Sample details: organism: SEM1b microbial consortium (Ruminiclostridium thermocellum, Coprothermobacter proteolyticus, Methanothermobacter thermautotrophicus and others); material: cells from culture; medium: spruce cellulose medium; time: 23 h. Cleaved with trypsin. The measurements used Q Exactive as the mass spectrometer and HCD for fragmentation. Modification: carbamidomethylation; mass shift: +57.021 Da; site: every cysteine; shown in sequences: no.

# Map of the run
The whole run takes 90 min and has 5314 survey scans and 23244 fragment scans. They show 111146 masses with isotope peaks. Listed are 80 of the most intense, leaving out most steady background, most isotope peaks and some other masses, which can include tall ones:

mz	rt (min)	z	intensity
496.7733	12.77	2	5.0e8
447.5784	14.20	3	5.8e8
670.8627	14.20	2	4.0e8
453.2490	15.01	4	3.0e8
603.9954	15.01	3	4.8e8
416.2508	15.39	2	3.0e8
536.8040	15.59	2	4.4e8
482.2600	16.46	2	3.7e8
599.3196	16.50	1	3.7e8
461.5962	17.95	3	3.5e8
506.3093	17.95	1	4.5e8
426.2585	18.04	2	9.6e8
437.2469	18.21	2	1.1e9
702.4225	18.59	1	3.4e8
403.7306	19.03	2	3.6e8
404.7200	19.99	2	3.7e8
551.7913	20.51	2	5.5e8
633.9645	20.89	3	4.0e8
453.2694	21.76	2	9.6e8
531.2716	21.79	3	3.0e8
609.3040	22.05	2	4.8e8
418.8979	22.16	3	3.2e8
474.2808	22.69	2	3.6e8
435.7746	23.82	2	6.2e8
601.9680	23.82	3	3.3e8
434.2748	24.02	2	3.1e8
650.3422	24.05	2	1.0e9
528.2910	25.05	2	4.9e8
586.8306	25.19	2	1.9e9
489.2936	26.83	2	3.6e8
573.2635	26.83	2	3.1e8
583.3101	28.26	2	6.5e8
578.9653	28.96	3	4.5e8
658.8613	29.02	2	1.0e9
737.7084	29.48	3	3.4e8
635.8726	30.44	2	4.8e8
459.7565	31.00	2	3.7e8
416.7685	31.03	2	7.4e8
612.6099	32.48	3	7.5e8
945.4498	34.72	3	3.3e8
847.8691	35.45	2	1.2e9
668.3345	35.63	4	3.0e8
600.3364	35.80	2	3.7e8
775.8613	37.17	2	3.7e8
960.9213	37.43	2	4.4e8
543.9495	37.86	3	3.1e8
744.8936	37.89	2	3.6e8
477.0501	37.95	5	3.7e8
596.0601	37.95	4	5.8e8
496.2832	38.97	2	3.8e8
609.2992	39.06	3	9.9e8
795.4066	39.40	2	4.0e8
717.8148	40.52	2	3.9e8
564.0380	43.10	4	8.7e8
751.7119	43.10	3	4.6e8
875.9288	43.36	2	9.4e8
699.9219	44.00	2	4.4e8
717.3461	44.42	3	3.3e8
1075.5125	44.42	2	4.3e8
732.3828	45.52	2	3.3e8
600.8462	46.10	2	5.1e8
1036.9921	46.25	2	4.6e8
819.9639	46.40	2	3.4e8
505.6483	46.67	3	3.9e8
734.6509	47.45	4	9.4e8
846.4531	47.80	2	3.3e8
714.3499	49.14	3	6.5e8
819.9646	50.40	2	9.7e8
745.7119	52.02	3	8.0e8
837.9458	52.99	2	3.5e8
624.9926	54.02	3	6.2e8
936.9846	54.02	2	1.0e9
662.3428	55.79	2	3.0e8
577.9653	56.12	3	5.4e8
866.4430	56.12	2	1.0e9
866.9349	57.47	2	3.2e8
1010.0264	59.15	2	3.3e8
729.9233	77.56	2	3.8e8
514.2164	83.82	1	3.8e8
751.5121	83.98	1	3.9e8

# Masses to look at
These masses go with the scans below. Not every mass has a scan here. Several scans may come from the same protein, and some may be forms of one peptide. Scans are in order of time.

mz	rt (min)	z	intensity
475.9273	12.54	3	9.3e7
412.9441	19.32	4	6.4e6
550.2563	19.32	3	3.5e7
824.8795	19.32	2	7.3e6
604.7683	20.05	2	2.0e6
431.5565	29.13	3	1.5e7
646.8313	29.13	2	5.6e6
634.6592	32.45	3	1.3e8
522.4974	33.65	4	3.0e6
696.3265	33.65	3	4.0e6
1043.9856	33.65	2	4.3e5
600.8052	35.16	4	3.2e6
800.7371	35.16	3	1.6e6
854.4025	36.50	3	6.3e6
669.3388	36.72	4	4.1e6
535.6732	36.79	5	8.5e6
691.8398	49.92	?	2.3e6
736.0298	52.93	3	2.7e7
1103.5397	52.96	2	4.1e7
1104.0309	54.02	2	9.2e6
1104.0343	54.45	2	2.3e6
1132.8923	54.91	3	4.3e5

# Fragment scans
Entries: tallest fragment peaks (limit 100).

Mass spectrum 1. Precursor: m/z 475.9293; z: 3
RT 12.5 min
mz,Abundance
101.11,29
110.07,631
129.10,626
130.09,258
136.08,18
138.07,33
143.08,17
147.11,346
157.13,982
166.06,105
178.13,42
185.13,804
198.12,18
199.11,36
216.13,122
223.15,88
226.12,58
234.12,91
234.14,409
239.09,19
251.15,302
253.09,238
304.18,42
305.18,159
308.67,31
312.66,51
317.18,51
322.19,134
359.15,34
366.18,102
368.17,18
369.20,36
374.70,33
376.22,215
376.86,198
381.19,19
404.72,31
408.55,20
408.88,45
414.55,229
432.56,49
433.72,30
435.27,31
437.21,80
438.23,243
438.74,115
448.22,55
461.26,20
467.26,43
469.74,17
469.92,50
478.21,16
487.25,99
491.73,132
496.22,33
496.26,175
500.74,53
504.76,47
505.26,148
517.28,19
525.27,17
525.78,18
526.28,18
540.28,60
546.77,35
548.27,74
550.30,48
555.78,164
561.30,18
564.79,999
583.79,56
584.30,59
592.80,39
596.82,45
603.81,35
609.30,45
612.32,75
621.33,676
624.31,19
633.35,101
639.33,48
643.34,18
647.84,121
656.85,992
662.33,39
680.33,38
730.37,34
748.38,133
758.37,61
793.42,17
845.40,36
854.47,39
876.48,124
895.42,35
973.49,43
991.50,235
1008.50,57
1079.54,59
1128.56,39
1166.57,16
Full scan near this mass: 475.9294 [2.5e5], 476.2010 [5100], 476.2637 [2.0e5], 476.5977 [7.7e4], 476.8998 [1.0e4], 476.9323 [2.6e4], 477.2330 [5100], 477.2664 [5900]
Peptide call: IALHDKDKEAASK
Match probability: 99%
From: DUF1911 domain-containing protein (Cthe_2826, A3DJ96, Acetivibrio thermocellus)
Fragment annotation:
y10^2: 564.79
y12^2: 656.85
a2: 157.13
b2: 185.13
y11^2: 621.33
imm. H: 110.07
y1-H2O: 129.10
y2: 234.14
y1: 147.11
internal LH: 251.15
y1-NH3: 130.09
y12^3: 438.23
internal HD: 253.09
y9: 991.50
y11^3: 414.55
y4: 376.22
y10^3: 376.86
y9^2: 496.26
y10-H2O^2: 555.78
y3: 305.18
y5: 505.26
internal ALH: 322.19
y7: 748.38
y8: 876.48
y2-H2O: 216.13
y12-H2O^2: 647.84
y8^2: 438.74
y7-NH3^2: 366.18
y6: 633.35
y5-H2O: 487.25
internal LH-CO: 223.15
internal ALHD: 437.21
y11-H2O^2: 612.32
y6^2: 317.18
p-H2O^3: 469.92
b5: 550.30
b11^2: 596.82
y9-H2O: 973.49
y10: 1128.56
y7-H2O: 730.37
internal DKD: 359.15
y7^2: 374.70
internal HDKD: 496.22
y6-NH3^2: 308.67
b4: 435.27
imm. K: 101.11
b8^2: 461.26
internal HDK: 381.19
b9^2 13C: 526.28
b10^2: 561.30
b9^2: 525.78
b7: 793.42
internal AA: 143.08

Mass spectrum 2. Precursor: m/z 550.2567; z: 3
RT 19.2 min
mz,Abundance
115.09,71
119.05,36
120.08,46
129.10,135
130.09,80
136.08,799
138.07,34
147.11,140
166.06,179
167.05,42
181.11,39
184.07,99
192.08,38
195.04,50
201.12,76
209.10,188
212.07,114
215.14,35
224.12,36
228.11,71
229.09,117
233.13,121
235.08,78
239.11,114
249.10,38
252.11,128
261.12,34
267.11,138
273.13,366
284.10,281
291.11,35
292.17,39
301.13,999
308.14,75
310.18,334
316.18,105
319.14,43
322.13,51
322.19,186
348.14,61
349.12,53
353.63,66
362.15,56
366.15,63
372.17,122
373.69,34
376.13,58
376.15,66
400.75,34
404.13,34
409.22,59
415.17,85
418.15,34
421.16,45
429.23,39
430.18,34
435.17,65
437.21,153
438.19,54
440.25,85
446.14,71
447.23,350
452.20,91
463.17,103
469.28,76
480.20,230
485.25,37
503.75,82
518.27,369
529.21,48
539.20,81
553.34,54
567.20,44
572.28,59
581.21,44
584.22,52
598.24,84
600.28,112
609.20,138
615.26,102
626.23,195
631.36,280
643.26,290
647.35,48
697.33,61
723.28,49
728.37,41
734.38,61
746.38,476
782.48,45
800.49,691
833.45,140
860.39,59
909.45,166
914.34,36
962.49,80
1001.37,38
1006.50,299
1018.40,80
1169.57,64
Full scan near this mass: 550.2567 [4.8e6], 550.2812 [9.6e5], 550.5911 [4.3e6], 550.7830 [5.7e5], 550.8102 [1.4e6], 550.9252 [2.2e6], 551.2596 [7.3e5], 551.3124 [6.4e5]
Peptide call: NNNHYPYDLAHYK
Match probability: 70%
Lower-ranked matches: NNHNYPYDLAHYK (prob. 25%)
The order of two neighbouring residues is in doubt.
From: DUF1911 domain-containing protein (Cthe_2826, A3DJ96, Acetivibrio thermocellus), if the peptide is right
Fragment annotation under the best match:
internal HY: 301.13
imm. Y: 136.08
y6: 746.38
y4: 518.27
internal HY-CO: 273.13
y3: 447.23
y2: 310.18
y8: 1006.50
b5: 643.26
y5: 631.36
b4: 480.20
b5-NH3: 626.23
internal AH: 209.10
internal LAH: 322.19
y7: 909.45
internal DLAH: 437.21
y1: 147.11
y1-H2O: 129.10
internal NH: 252.11
internal AHY: 372.17
internal YP-CO: 233.13
b2: 229.09
b2-NH3: 212.07
y5^2: 316.18
b4-NH3: 463.17
a5: 615.26
a4: 452.20
internal NHY: 415.17
y8^2: 503.75
b8: 1018.40
y1-NH3: 130.09
internal PYD: 376.15
y9: 1169.57
internal NNH: 366.15
internal PYDLAH: 697.33
b6-NH3^2: 362.15
b5^2: 322.13
b6-NH3: 723.28
internal NNHY: 529.21
y6-H2O: 728.37
y2-H2O: 292.17
y3-H2O: 429.23
internal AH-CO: 181.11
b8-NH3: 1001.37
internal LAHY: 485.25
y3^2: 224.12
y6^2: 373.69
internal YP: 261.12

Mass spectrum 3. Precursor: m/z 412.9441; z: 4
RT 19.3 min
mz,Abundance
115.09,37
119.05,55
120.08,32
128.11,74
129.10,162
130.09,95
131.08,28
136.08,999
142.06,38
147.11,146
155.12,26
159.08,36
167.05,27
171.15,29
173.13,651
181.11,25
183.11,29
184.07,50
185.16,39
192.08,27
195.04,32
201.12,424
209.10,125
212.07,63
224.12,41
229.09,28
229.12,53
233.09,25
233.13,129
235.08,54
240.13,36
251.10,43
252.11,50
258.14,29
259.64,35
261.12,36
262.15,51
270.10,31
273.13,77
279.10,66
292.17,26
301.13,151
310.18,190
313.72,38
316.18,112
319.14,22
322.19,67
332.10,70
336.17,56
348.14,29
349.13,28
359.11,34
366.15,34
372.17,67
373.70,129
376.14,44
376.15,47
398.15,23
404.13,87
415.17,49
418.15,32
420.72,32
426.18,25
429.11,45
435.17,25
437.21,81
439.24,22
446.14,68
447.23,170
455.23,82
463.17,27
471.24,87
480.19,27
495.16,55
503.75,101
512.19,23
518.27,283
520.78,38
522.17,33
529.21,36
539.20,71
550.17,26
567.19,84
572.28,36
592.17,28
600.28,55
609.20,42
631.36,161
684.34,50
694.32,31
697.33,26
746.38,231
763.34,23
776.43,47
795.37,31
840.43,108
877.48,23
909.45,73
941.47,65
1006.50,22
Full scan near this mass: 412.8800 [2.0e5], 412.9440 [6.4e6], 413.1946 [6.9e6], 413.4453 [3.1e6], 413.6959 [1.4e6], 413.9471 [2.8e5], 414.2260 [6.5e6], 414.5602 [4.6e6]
Peptide call: NNNHYPYDLAHYK
Match probability: 99%
From: DUF1911 domain-containing protein (Cthe_2826, A3DJ96, Acetivibrio thermocellus)
Fragment annotation:
imm. Y: 136.08
y4: 518.27
y6: 746.38
y2: 310.18
y3: 447.23
y1-H2O: 129.10
y5: 631.36
y1: 147.11
y6^2: 373.70
y5^2: 316.18
y8^2: 503.75
y1-NH3: 130.09
y7^2: 455.23
internal DLAH: 437.21
y7: 909.45
internal LAH: 322.19
internal AHY: 372.17
b2-NH3: 212.07
y8^3: 336.17
internal NHY: 415.17
internal PYD: 376.15
y3^2: 224.12
internal NNHY: 529.21
y4^2: 259.64
internal NNH: 366.15
b2: 229.09
b4-NH3: 463.17
b4: 480.19
y2-H2O: 292.17
internal PYDLAH: 697.33
y8: 1006.50

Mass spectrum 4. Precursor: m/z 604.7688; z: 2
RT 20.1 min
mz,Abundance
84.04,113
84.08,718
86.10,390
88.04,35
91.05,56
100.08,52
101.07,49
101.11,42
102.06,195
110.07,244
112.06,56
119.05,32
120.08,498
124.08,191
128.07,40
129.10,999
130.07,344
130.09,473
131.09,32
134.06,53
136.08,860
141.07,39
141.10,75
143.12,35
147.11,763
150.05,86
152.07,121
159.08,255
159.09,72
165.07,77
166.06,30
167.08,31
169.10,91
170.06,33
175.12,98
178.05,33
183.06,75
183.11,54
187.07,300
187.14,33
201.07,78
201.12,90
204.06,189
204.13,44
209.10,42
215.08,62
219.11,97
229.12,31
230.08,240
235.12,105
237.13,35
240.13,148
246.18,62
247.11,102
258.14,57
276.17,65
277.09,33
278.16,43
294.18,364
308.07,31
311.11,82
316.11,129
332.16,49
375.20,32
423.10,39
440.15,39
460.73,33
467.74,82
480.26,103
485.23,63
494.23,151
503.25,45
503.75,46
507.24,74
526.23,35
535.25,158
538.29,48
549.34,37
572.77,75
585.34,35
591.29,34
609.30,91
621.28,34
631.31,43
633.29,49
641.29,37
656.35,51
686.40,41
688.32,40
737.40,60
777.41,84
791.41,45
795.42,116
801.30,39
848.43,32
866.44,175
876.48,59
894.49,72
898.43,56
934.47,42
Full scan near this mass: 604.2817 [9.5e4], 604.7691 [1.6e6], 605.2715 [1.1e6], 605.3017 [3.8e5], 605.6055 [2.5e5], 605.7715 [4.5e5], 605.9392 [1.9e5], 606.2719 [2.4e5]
Peptide call: unknown

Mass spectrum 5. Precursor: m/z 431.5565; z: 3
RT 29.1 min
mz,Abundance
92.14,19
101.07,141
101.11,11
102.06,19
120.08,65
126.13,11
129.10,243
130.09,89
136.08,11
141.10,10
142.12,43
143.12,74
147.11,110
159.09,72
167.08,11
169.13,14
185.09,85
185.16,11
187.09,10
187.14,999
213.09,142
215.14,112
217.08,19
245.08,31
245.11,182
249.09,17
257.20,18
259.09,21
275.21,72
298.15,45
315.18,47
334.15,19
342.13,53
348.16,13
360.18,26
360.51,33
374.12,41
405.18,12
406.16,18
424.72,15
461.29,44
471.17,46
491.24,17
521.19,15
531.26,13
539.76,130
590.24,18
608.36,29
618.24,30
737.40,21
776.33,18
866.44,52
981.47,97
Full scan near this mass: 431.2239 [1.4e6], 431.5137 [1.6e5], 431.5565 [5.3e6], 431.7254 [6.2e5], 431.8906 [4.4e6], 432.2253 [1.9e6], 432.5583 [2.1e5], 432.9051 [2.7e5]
Peptide call: TLPDEEFWKK
Match probability: 99%
From: DUF1911 domain-containing protein (Cthe_2826, A3DJ96, Acetivibrio thermocellus)
Fragment annotation:
a2: 187.14
y1-H2O: 129.10
internal PD: 213.09
y8^2: 539.76
b2: 215.14
y1: 147.11
y7: 981.47
y1-NH3: 130.09
internal PD-CO: 185.09
y2: 275.21
imm. W: 159.09
imm. F: 120.08
internal PDE: 342.13
y6: 866.44
internal WK: 315.18
internal PDEE: 471.17
y3: 461.29
internal DEE: 374.12
y8^3 13C: 360.51
internal DE: 245.08
internal PDEEF: 618.24
y4: 608.36
y8^3: 360.18
internal EE: 259.09
y5: 737.40
internal DE-CO: 217.08
imm. E: 102.06
internal FW: 334.15
y2-H2O: 257.20
internal EEF: 406.16
y7^2: 491.24
y6-H2O^2: 424.72
internal DEEF: 521.19
imm. K: 101.11

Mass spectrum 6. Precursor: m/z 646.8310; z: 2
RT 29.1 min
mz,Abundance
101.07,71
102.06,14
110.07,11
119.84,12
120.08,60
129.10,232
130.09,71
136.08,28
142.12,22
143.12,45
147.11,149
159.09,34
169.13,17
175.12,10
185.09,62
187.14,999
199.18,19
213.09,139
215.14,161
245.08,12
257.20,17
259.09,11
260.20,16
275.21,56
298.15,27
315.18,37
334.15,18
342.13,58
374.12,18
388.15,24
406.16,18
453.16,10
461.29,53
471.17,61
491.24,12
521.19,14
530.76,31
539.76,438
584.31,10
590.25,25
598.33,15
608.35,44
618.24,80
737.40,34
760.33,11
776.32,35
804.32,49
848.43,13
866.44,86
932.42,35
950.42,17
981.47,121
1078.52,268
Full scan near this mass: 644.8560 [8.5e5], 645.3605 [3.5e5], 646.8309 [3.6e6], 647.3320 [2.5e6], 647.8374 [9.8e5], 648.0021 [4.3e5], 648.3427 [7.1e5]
The same neutral mass as scan 5, at another charge and at about the same time. Recurring here: scan 5's y2, y3, y4, y5, y6, y7, y7^2 and y8^2.
Peptide call: TLPDEEFWKK
Match probability: 99%
From: DUF1911 domain-containing protein (Cthe_2826, A3DJ96, Acetivibrio thermocellus)
Fragment annotation:
a2: 187.14
y8^2: 539.76
y8: 1078.52
y1-H2O: 129.10
b2: 215.14
y1: 147.11
internal PD: 213.09
y7: 981.47
y6: 866.44
internal PDEEF: 618.24
y1-NH3: 130.09
internal PD-CO: 185.09
internal PDEE: 471.17
imm. F: 120.08
internal PDE: 342.13
y2: 275.21
y3: 461.29
internal PDEEFW: 804.32
y4: 608.35
internal WK: 315.18
y5: 737.40
imm. W: 159.09
y8-H2O^2: 530.76
internal EEF-H2O: 388.15
internal EEF: 406.16
internal DEE: 374.12
internal FW: 334.15
y2-H2O: 257.20
imm. E: 102.06
internal DEEF: 521.19
y6-H2O: 848.43
y7^2: 491.24
internal DE: 245.08
internal EE: 259.09

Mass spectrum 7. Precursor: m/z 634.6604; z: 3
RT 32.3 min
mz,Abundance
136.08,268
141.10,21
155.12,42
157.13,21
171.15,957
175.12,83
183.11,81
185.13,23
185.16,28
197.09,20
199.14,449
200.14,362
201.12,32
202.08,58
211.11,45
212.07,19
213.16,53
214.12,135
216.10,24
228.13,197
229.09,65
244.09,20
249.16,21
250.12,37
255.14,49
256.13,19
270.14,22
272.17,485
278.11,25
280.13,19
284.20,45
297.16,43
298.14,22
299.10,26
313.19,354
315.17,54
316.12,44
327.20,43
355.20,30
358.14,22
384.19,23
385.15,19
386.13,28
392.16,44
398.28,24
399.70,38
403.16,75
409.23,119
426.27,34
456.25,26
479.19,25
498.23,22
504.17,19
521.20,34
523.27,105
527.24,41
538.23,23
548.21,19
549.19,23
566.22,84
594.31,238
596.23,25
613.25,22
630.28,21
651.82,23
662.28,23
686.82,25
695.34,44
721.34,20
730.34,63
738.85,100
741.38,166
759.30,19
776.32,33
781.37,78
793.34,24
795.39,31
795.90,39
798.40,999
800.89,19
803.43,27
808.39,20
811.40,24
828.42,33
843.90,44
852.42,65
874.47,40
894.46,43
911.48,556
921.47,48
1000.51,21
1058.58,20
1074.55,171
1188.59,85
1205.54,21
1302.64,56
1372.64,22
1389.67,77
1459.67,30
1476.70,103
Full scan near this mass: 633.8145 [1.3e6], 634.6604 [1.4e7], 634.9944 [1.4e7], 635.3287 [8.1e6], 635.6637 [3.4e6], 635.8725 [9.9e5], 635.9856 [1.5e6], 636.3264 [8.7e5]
Peptide call: VLNVSSNNYLGFANHPR
Match probability: 75%
Fragment annotation:
y7: 798.40
y8: 911.48
y2: 272.17
internal LN-CO: 200.14
imm. Y: 136.08
y5: 594.31
internal LN: 228.13
y9: 1074.55
y6: 741.38
internal NV: 214.12
y3: 409.23
y4: 523.27
y13: 1476.70
y13^2: 738.85
y10: 1188.59
y1: 175.12
y7-NH3: 781.37
y12: 1389.67
internal SSNN: 403.16
internal NN: 229.09
y13-NH3^2: 730.34
internal SN: 202.08
y11: 1302.64
b2: 213.16
y2-NH3: 255.14
internal SNN: 316.12
internal NNY: 392.16
y12^2: 695.34
b3: 327.20
y8-NH3: 894.46
y7^2: 399.70
internal NY-CO: 250.12
b4: 426.27
b8: 828.42
y13-NH3: 1459.67
a2: 185.16
y8^2: 456.25
y12-NH3^2: 686.82
internal NY: 278.11
internal SNNY: 479.19
a4: 398.28
b8-NH3: 811.40
y11^2: 651.82
y12-NH3: 1372.64

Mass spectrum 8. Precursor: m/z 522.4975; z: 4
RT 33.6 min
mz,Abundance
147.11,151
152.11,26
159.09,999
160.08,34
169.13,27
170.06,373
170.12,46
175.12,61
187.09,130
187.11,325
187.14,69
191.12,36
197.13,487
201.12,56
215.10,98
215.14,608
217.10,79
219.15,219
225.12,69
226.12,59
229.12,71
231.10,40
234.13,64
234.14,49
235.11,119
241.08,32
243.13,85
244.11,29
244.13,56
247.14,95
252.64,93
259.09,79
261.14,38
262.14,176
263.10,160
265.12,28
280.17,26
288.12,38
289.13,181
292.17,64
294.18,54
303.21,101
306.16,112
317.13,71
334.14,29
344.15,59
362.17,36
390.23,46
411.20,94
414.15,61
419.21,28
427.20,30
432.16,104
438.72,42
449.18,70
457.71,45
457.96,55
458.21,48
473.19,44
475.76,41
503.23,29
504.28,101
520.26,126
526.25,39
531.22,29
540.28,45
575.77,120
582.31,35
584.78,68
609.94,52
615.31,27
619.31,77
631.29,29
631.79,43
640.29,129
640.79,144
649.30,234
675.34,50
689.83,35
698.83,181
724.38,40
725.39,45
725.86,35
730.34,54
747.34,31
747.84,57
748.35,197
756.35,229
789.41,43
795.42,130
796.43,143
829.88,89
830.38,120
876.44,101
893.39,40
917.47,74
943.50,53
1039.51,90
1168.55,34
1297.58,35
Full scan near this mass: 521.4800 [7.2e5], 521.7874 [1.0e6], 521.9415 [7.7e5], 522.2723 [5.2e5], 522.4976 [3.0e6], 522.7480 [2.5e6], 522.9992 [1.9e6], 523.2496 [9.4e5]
Peptide call: EIWFDVEEYKEDNKDK
Match probability: 99%
From: DUF1911 domain-containing protein (Cthe_2826, A3DJ96, Acetivibrio thermocellus)
Fragment annotation:
imm. W: 159.09
a2: 215.14
y3-NH3^2: 187.11
y10^2: 649.30
y12^2: 756.35
y6: 748.35
y11^2: 698.83
y2: 262.14
internal FD: 263.10
y1: 147.11
y10-H2O^2 13C: 640.79
y10-H2O^2: 640.29
y8^2: 520.26
y13^2 13C: 830.38
y9-H2O^2: 575.77
internal FD-CO: 235.11
y4: 504.28
y7: 876.44
internal DV: 215.10
b3-H2O: 411.20
y4^2: 252.64
y8: 1039.51
y13^2: 829.88
b2: 243.13
internal EE: 259.09
y5: 619.31
internal VE: 229.12
internal WFD: 449.18
b2-H2O: 225.12
y9^2: 584.78
internal YK: 292.17
internal DVE: 344.15
y2-H2O: 244.13
internal VE-CO: 201.12
y6-H2O: 730.34
y3: 390.23
internal DVEE: 473.19
y7^2: 438.72
internal EE-CO: 231.10
internal FDV: 362.17
y11-H2O^2: 689.83
y10: 1297.58
y9: 1168.55
internal EE-H2O: 241.08
y12-H2O^2: 747.34

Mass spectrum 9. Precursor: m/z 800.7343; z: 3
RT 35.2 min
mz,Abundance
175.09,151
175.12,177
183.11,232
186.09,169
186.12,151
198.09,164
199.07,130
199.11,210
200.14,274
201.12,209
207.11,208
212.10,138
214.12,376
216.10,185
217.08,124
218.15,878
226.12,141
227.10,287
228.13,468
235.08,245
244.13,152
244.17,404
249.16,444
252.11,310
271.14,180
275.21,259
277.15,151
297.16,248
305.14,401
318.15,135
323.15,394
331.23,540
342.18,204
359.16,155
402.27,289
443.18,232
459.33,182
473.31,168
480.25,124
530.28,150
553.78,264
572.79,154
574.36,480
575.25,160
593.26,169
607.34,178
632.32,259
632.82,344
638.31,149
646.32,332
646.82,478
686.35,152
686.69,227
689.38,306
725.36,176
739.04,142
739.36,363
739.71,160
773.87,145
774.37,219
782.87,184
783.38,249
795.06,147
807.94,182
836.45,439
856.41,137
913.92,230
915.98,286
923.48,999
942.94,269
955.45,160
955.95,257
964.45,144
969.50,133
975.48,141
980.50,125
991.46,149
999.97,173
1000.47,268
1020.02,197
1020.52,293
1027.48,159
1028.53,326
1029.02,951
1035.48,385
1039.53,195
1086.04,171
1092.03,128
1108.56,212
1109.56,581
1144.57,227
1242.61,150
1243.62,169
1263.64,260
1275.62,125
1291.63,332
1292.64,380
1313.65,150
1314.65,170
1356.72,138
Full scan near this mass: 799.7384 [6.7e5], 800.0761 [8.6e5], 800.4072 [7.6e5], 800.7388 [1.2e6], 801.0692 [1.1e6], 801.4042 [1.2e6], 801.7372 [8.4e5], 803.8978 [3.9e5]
Peptide call: NAHKRPGYYGFWSFDTAALAK
Match probability: 99%
From: DUF1911 domain-containing protein (Cthe_2826, A3DJ96, Acetivibrio thermocellus)
Fragment annotation:
y9: 923.48
y2: 218.15
y10: 1109.56
y3: 331.23
y6: 574.36
b11^2 13C: 646.82
y8: 836.45
b3-H2O: 305.14
b3: 323.15
b18^2: 1035.48
b11 13C: 1292.64
b12^2: 739.36
b11: 1291.63
b11^2: 646.32
y7: 689.38
y4: 402.27
y2-H2O: 200.14
b17^2 13C: 1000.47
a11: 1263.64
b16-H2O^2 13C: 955.95
b13^2 13C: 783.38
b15^2: 913.92
b10: 1144.57
b13-H2O^2 13C: 774.37
y2-NH3: 201.12
y18^2: 1039.53
b13^2: 782.87
b5: 607.34
b17^2: 999.97
y12 13C: 1314.65
b2: 186.09
y5: 473.31
b16-H2O^2: 955.45
internal DTAA: 359.16
b10^2: 572.79
internal TAA: 244.13
y12: 1313.65
b17-NH3^2: 991.46
p-NH3^3: 795.06
b13-H2O^2: 773.87
b16^2: 964.45
y19^3: 739.04
internal TAA-H2O: 226.12
y17^2: 975.48
b14^2: 856.41
internal PGY: 318.15
internal DT-H2O: 199.07
b19^2: 1092.03
internal DT: 217.08

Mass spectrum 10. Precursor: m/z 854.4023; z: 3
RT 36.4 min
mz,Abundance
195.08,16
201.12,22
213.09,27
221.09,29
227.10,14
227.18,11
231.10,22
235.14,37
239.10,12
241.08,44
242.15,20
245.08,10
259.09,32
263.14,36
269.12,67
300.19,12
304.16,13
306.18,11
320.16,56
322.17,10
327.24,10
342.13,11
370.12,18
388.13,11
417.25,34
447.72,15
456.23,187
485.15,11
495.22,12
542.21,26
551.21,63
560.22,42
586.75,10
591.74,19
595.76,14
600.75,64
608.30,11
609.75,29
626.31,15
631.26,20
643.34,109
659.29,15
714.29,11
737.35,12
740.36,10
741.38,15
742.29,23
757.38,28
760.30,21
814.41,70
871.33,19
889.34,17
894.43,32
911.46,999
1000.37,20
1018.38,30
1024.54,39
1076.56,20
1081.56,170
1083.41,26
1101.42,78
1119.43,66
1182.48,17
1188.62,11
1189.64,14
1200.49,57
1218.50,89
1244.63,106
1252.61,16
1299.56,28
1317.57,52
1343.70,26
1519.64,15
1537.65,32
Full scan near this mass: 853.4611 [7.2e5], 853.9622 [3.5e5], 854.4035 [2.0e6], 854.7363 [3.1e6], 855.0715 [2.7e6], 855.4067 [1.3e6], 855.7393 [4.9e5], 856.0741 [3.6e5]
Peptide call: EEEDKEEETVVYGIPGNPELER
Match probability: 99%
From: DUF1911 domain-containing protein (Cthe_2826, A3DJ96, Acetivibrio thermocellus)
Fragment annotation:
y8: 911.46
y8^2: 456.23
y10: 1081.56
y5: 643.34
y11: 1244.63
b10: 1218.50
b9-H2O: 1101.42
y7: 814.41
internal PGN: 269.12
b9: 1119.43
b10-H2O^2: 600.75
b9-H2O^2: 551.21
b10-H2O: 1200.49
internal VYG: 320.16
b11: 1317.57
b2-H2O: 241.08
b9^2: 560.22
y9: 1024.54
internal VY-CO: 235.14
internal VY: 263.14
y3: 417.25
b2: 259.09
b13: 1537.65
y8-NH3: 894.43
b8: 1018.38
internal YG: 221.09
b10^2: 609.75
y6: 757.38
b11-H2O: 1299.56
y12: 1343.70
b6-H2O: 742.29
internal TV: 201.12
a2: 231.10
b6: 760.30
b5: 631.26
b8-H2O: 1000.37
b7-H2O: 871.33
b3-H2O: 370.12
b7: 889.34
b13-H2O: 1519.64
b11^2: 659.29
y5-NH3: 626.31
y8-NH3^2: 447.72
internal PE: 227.10
y2: 304.16
internal PGNPE: 495.22
internal TVV: 300.19
b4-H2O: 485.15
b3: 388.13
internal PGNPEL: 608.30
internal ED: 245.08
y6-NH3: 740.36
y5^2: 322.17

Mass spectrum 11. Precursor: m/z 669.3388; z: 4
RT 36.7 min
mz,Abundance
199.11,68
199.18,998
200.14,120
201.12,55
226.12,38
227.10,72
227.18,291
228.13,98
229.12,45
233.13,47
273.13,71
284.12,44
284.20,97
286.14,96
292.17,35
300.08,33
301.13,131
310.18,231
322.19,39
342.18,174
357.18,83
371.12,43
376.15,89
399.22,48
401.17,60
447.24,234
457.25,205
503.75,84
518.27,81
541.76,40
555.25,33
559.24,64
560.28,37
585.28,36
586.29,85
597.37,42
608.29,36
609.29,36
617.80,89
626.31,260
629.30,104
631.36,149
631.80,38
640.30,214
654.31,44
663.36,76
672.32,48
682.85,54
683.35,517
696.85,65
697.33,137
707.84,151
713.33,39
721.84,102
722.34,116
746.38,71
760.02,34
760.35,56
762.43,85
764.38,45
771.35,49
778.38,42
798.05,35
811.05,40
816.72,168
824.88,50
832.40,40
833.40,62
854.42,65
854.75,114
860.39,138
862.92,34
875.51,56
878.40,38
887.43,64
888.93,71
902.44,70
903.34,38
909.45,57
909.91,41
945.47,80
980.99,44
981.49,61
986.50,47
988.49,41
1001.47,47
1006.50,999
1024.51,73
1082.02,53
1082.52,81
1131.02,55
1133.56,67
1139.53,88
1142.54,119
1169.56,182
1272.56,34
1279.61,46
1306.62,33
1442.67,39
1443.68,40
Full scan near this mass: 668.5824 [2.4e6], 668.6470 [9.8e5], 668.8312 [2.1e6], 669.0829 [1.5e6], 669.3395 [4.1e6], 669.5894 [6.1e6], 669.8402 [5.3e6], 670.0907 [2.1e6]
Against scan 3, this peptide measures about 1025.58 Da heavier. Recurring here: that scan's y2, y3, y4, y5, y6, y7, y8 and y8^2.
Peptide call: ILGLDDSALKNNNHYPYDLAHYK
Match probability: 99%
From: DUF1911 domain-containing protein (Cthe_2826, A3DJ96, Acetivibrio thermocellus)
Fragment annotation:
y8: 1006.50
a2: 199.18
b2: 227.18
y3: 447.24
y2: 310.18
y9: 1169.56
y21^3: 816.72
y5: 631.36
internal PYDLAH: 697.33
internal HY: 301.13
y22^3 13C: 854.75
b3: 284.20
internal GLD: 286.14
internal PYD: 376.15
y19^2: 1139.53
y8^2: 503.75
y4: 518.27
y18^2 13C: 1082.52
y15^2: 945.47
y17^2: 1024.51
y14^2: 888.93
internal HY-CO: 273.13
y6: 746.38
y22^3: 854.42
y16^2 13C: 981.49
internal GLDD: 401.17
y7: 909.45
y19^3 13C: 760.35
y19-NH3^2: 1131.02
internal LD-CO: 201.12
y18^2: 1082.02
y13^2: 824.88
internal LGLD: 399.22
internal LD: 229.12
y16^2: 980.99
y8-H2O: 988.49
internal LAH: 322.19
internal PYDLA: 560.28
y9^2: 585.28
y2-H2O: 292.17
y19^3: 760.02
y10: 1306.62

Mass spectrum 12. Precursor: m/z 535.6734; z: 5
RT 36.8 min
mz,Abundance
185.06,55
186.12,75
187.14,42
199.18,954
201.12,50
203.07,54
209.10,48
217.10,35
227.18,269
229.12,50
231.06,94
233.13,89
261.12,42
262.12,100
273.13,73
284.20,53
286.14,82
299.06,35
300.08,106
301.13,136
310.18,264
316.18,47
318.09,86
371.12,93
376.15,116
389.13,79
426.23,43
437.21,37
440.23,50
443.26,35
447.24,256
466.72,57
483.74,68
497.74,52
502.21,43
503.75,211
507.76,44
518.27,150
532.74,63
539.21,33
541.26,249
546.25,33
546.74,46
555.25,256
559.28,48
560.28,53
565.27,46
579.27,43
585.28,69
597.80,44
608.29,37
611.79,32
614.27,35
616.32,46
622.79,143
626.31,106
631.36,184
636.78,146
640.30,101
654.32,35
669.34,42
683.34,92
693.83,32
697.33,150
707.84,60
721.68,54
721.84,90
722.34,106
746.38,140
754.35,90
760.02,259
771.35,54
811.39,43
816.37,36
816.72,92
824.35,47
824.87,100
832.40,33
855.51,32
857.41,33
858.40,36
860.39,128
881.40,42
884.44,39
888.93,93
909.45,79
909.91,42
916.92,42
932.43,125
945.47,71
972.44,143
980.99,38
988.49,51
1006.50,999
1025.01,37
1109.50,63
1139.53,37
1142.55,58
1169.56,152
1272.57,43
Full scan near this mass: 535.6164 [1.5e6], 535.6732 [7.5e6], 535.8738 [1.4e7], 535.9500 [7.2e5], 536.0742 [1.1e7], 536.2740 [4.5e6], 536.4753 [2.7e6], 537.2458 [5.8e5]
The same neutral mass as scan 11, at another charge and at about the same time. The peaks in common include that scan's y9, y9^2, y14^2, y15^2, y16^2, y19^2, y19^3 and y21^3.
Peptide call: ILGLDDSALKNNNHYPYDLAHYK
Match probability: 99%
From: DUF1911 domain-containing protein (Cthe_2826, A3DJ96, Acetivibrio thermocellus)
Fragment annotation:
y8: 1006.50
a2: 199.18
b2: 227.18
y2: 310.18
y19^3: 760.02
y3: 447.24
y8^2: 503.75
y5: 631.36
y9: 1169.56
y4: 518.27
internal PYDLAH: 697.33
y6: 746.38
internal HY: 301.13
internal PYD: 376.15
internal DDS-H2O: 300.08
internal DD: 231.06
y14^2: 888.93
y21^3: 816.72
y17^3: 683.34
internal YP-CO: 233.13
internal DDS: 318.09
internal GLD: 286.14
y7: 909.45
internal DDSA: 389.13
internal HY-CO: 273.13
y15^2: 945.47
y9^2: 585.28
internal DS-H2O: 185.06
y18^3: 721.68
internal DS: 203.07
b3: 284.20
internal PYDLA: 560.28
y8-H2O: 988.49
internal LD: 229.12
internal LD-CO: 201.12
internal AH: 209.10
y5^2: 316.18
internal YP: 261.12
p^4: 669.34
y16^2: 980.99
y19^2: 1139.53
internal DLAH: 437.21
y13-NH3^2: 816.37
internal YPYD: 539.21

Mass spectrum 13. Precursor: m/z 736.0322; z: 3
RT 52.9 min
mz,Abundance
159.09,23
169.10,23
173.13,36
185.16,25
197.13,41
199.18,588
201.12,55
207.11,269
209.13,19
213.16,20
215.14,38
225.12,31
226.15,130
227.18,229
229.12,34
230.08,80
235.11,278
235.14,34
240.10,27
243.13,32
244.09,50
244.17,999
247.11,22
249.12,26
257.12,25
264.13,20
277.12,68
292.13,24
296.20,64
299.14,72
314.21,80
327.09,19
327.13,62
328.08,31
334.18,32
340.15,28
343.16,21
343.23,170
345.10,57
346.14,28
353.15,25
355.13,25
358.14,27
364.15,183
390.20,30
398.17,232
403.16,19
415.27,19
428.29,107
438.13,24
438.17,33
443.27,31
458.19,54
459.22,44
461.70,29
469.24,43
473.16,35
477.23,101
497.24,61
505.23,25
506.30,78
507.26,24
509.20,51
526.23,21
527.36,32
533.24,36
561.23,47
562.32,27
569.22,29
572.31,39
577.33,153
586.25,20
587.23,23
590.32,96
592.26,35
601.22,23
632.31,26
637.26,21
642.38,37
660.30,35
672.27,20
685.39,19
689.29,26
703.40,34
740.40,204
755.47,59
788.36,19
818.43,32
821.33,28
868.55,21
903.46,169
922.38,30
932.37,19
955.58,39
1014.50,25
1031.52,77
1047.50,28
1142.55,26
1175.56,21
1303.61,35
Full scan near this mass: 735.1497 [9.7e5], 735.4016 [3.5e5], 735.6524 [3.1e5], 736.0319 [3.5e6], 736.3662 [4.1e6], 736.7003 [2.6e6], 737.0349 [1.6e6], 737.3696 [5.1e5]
Peptide call: LISFELDNDQQYYAYVPK
Match probability: 99%
From: DUF1911 domain-containing protein (Cthe_2826, A3DJ96, Acetivibrio thermocellus)
Fragment annotation:
y2: 244.17
a2: 199.18
internal SF: 235.11
internal SF-CO: 207.11
internal YYA: 398.17
b2: 227.18
y6: 740.40
internal SFE: 364.15
y3: 343.23
y7: 903.46
y5: 577.33
y2-H2O: 226.15
internal ISFE: 477.23
b5: 590.32
internal DN: 230.08
b3: 314.21
y4: 506.30
y8: 1031.52
internal YY-CO: 299.14
internal FE: 277.12
b3-H2O: 296.20
internal YY: 327.13
internal YAYV: 497.24
internal DND: 345.10
internal IS: 201.12
internal LDND: 458.19
internal DQ: 244.09
internal YYAY: 561.23
internal VP: 197.13
b5-H2O: 572.31
internal EL-CO: 215.14
internal IS-CO: 173.13
b11: 1303.61
internal DNDQ: 473.16
b6: 703.40
internal LD: 229.12
internal AYV: 334.18
internal EL: 243.13
b7: 818.43
b4-H2O: 443.27
internal EL-H2O: 225.12
internal FEL: 390.20
b9: 1047.50
internal SFE-H2O: 346.14
internal NDQ: 358.14
a5: 562.32
internal FE-CO: 249.12
y9-NH3: 1142.55
internal QQ: 257.12
internal FELD: 505.23
y8-NH3: 1014.50
internal QY: 292.13
internal QYYA: 526.23
internal LDN: 343.16
b10: 1175.56
internal QY-CO: 264.13
b6-H2O: 685.39

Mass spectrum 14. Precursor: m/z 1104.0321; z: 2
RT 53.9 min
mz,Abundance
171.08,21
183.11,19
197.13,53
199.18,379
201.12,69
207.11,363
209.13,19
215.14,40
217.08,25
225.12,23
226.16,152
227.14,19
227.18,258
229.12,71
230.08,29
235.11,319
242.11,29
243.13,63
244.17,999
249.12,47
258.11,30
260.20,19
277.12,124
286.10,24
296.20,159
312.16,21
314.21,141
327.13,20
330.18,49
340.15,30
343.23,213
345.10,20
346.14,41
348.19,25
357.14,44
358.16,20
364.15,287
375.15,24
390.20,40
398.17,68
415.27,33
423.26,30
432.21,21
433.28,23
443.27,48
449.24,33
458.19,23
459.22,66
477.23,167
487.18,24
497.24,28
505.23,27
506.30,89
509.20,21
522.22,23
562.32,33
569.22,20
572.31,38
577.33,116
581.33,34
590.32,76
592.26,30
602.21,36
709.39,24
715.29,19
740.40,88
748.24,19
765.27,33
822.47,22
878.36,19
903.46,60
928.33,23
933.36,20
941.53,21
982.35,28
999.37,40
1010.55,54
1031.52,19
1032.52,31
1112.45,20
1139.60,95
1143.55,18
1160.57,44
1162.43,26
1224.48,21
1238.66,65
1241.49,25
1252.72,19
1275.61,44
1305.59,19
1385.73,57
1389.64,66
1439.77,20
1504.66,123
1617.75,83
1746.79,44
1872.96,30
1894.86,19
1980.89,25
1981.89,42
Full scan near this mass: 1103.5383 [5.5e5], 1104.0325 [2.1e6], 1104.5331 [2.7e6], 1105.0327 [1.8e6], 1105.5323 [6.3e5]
Compared with scan 13, this peptide measures about 0.97 Da heavier. The peaks in common include scan 13's b5, y2, y3, y4, y5, y6, y7 and y8.
Peptide call: LISFELDNDQ(deam)QYYAYVPK
Match probability: 50%
Lower-ranked matches: LISFELDNDQQ(deam)YYAYVPK (prob. 45%)
The doubt is over which residue is modified.
From: DUF1911 domain-containing protein (Cthe_2826, A3DJ96, Acetivibrio thermocellus)
Fragment annotation under the best match:
y2: 244.17
a2: 199.18
internal SF-CO: 207.11
internal SF: 235.11
internal SFE: 364.15
b2: 227.18
y3: 343.23
internal ISFE: 477.23
b3-H2O: 296.20
y2-H2O: 226.16
b3: 314.21
internal FE: 277.12
y12: 1504.66
y5: 577.33
y4: 506.30
y6: 740.40
y13: 1617.75
b5: 590.32
internal LD: 229.12
internal IS: 201.12
internal YYA: 398.17
y11: 1389.64
internal EL: 243.13
y7: 903.46
internal VP: 197.13
internal ISF-H2O: 330.18
b4-H2O: 443.27
internal FE-CO: 249.12
y9: 1160.57
y14: 1746.79
y16 13C: 1981.89
internal SFE-H2O: 346.14
internal EL-CO: 215.14
internal FEL: 390.20
b5-H2O: 572.31
a5: 562.32
internal ELD-H2O: 340.15
internal Q(deam)Q: 258.11
internal DN: 230.08
internal YAYV: 497.24
internal FELD: 505.23
y16: 1980.89
internal ISF: 348.19
internal NDQ(deam)Q: 487.18
internal EL-H2O: 225.12
internal LDND: 458.19
internal YY: 327.13
internal ELD: 358.16
internal DND: 345.10
y8: 1031.52
y2-NH3: 227.14
internal IS-H2O: 183.11
y9-NH3: 1143.55

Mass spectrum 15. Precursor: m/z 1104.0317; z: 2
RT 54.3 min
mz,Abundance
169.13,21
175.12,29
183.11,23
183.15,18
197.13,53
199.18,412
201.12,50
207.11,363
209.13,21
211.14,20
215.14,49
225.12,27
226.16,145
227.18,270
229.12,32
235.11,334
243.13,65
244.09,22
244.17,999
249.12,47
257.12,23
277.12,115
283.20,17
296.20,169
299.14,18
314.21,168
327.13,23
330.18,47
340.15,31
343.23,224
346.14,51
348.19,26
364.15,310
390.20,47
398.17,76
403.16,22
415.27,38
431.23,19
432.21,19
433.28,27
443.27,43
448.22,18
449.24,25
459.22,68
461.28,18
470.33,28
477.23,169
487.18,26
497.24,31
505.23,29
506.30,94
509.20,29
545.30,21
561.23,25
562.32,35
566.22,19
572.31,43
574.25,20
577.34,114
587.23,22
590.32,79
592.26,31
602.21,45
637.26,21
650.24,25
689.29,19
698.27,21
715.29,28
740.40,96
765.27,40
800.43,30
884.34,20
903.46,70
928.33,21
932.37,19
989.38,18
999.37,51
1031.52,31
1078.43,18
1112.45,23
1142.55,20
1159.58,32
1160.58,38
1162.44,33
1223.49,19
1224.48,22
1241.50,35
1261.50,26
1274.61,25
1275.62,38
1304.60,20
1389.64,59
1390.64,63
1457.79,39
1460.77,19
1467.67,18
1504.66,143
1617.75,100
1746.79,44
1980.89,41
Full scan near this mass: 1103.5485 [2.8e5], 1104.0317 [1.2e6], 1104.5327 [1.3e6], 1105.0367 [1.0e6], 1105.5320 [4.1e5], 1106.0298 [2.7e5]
Against scan 13, this peptide measures about 0.97 Da heavier. The peaks in common include that scan's b5, y2, y3, y4, y5, y6, y7 and y8. Shifted by that mass: scan 13's b11 to 1304.60.
Peptide call: LISFELDN(deam)DQQYYAYVPK
Match probability: 95%
From: DUF1911 domain-containing protein (Cthe_2826, A3DJ96, Acetivibrio thermocellus)
Fragment annotation:
y2: 244.17
a2: 199.18
internal SF-CO: 207.11
internal SF: 235.11
internal SFE: 364.15
b2: 227.18
y3: 343.23
internal ISFE: 477.23
b3-H2O: 296.20
b3: 314.21
y2-H2O: 226.16
y12: 1504.66
internal FE: 277.12
y5: 577.34
y13: 1617.75
y6: 740.40
y4: 506.30
b5: 590.32
internal YYA: 398.17
y7: 903.46
internal EL: 243.13
y11 13C: 1390.64
y11: 1389.64
internal VP: 197.13
internal SFE-H2O: 346.14
internal IS: 201.12
internal EL-CO: 215.14
internal FE-CO: 249.12
internal ISF-H2O: 330.18
internal FEL: 390.20
y14: 1746.79
b4-H2O: 443.27
b5-H2O: 572.31
y16: 1980.89
y10 13C: 1275.62
y9 13C: 1160.58
a5: 562.32
y9: 1159.58
internal LD: 229.12
internal YAYV: 497.24
y8: 1031.52
b7-H2O: 800.43
internal FELD: 505.23
a4: 433.28
internal EL-H2O: 225.12
internal N(deam)DQQ: 487.18
internal ISF: 348.19
y10: 1274.61
internal YYAY: 561.23
internal YY: 327.13
internal IS-H2O: 183.11
internal QQ: 257.12
internal DQ: 244.09
internal VP-CO: 169.13
b11: 1304.60
y9-NH3: 1142.55
internal AYVP: 431.23
internal YY-CO: 299.14
b12: 1467.67
b4: 461.28

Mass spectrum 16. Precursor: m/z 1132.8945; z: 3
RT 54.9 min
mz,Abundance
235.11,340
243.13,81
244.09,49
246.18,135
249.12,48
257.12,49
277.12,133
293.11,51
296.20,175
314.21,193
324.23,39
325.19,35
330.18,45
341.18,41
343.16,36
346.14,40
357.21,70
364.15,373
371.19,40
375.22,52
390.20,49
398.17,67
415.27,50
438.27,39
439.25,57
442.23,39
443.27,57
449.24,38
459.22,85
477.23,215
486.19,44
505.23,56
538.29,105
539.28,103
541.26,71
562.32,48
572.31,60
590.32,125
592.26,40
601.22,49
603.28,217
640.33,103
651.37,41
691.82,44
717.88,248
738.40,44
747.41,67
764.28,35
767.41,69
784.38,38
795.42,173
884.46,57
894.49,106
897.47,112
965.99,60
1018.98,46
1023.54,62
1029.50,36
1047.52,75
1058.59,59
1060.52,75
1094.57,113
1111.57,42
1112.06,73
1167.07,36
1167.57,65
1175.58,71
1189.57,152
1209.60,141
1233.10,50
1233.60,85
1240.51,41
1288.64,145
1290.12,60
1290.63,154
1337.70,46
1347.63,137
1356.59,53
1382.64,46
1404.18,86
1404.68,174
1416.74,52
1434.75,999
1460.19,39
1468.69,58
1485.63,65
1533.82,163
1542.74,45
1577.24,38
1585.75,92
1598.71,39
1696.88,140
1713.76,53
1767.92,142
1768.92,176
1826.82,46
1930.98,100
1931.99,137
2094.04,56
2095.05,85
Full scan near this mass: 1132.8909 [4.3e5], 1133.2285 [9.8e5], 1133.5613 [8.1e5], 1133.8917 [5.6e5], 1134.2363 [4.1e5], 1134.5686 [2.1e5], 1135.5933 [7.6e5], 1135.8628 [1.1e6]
Compared with scan 13, this peptide measures about 1190.59 Da heavier. Recurring here: scan 13's b3 and b5. Moved by the same mass: scan 13's y2 to 1434.75 (y13 here), y3 to 1533.82 (y14 here), y4 to 1696.88 (y15 here), y5 to 1767.92 (y16 here), y6 to 1930.98 (y17 here).
Peptide call: LISFELDNDQQYYAYVPKDAEVGSLYEVK
Match probability: 99%
From: DUF1911 domain-containing protein (Cthe_2826, A3DJ96, Acetivibrio thermocellus)
Fragment annotation:
y13: 1434.75
internal SFE: 364.15
internal SF: 235.11
y13^2: 717.88
internal ISFE: 477.23
b3: 314.21
y16 13C: 1768.92
b3-H2O: 296.20
y24^2 13C: 1404.68
y7: 795.42
y14: 1533.82
y22^2 13C: 1290.63
y16: 1767.92
y11: 1209.60
y15: 1696.88
y23^2: 1347.63
y17 13C: 1931.99
y2: 246.18
internal FE: 277.12
b5: 590.32
y10: 1094.57
y8: 894.49
y4: 538.29
internal PKDAEV: 640.33
y17: 1930.98
y27^2: 1585.75
y24^2: 1404.18
y18 13C: 2095.05
y21^2 13C: 1233.60
internal EL: 243.13
y18^2: 1047.52
internal PKDAE: 541.26
y3-H2O: 357.21
y14^2: 767.41
internal YYA: 398.17
y20-NH3^2 13C: 1167.57
y9: 1023.54
y22^2: 1290.12
y17^2: 965.99
b5-H2O: 572.31
y25^2: 1468.69
y16^2: 884.46
b4-H2O: 443.27
internal FELD: 505.23
y18: 2094.04
y13-H2O: 1416.74
y3: 375.22
internal YE: 293.11
y21^2: 1233.10
internal QQ: 257.12
internal FEL: 390.20
internal DQ: 244.09
internal FE-CO: 249.12
a5: 562.32
y12: 1337.70
internal NDQQ: 486.19
y6: 738.40
y5: 651.37
internal PKD: 341.18
internal SFE-H2O: 346.14
y25-NH3^2: 1460.19
y27-NH3^2: 1577.24
internal LDN: 343.16
y20-NH3^2: 1167.07

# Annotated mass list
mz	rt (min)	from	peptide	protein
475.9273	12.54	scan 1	IALHDKDKEAASK	DUF1911 domain-containing protein (A3DJ96)
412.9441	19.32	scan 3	NNNHYPYDLAHYK	DUF1911 domain-containing protein (A3DJ96)
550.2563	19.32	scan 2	NNNHYPYDLAHYK (uncertain)	DUF1911 domain-containing protein (A3DJ96), if the peptide is right
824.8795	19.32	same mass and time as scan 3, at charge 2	NNNHYPYDLAHYK	DUF1911 domain-containing protein (A3DJ96)
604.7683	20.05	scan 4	unassigned	-
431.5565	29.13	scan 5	TLPDEEFWKK	DUF1911 domain-containing protein (A3DJ96)
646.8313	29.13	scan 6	TLPDEEFWKK	DUF1911 domain-containing protein (A3DJ96)
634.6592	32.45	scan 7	VLNVSSNNYLGFANHPR (uncertain)	-
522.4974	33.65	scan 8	EIWFDVEEYKEDNKDK	DUF1911 domain-containing protein (A3DJ96)
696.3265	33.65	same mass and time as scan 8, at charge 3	EIWFDVEEYKEDNKDK	DUF1911 domain-containing protein (A3DJ96)
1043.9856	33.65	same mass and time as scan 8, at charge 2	EIWFDVEEYKEDNKDK	DUF1911 domain-containing protein (A3DJ96)
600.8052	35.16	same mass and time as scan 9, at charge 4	NAHKRPGYYGFWSFDTAALAK	DUF1911 domain-containing protein (A3DJ96)
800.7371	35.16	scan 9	NAHKRPGYYGFWSFDTAALAK	DUF1911 domain-containing protein (A3DJ96)
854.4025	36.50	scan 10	EEEDKEEETVVYGIPGNPELER	DUF1911 domain-containing protein (A3DJ96)
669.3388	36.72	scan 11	ILGLDDSALKNNNHYPYDLAHYK	DUF1911 domain-containing protein (A3DJ96)
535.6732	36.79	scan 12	ILGLDDSALKNNNHYPYDLAHYK	DUF1911 domain-containing protein (A3DJ96)
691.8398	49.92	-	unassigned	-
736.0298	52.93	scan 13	LISFELDNDQQYYAYVPK	DUF1911 domain-containing protein (A3DJ96)
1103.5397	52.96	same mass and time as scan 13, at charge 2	LISFELDNDQQYYAYVPK	DUF1911 domain-containing protein (A3DJ96)
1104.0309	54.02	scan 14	LISFELDNDQ(deam)QYYAYVPK (site uncertain)	DUF1911 domain-containing protein (A3DJ96)
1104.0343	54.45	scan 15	LISFELDN(deam)DQQYYAYVPK	DUF1911 domain-containing protein (A3DJ96)
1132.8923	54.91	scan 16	LISFELDNDQQYYAYVPKDAEVGSLYEVK	DUF1911 domain-containing protein (A3DJ96)

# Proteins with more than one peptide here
- Scans 1, 3, 5, 6, 8, 9, 10, 11, 12, 13, 14, 15 and 16: 9 peptides of DUF1911 domain-containing protein (Cthe_2826, A3DJ96, Acetivibrio thermocellus). These scans cover residues 170-182, 203-246, 261-282, 301-310, 315-330 and 374-402 of its 412 residues. Scan 2 may belong here too.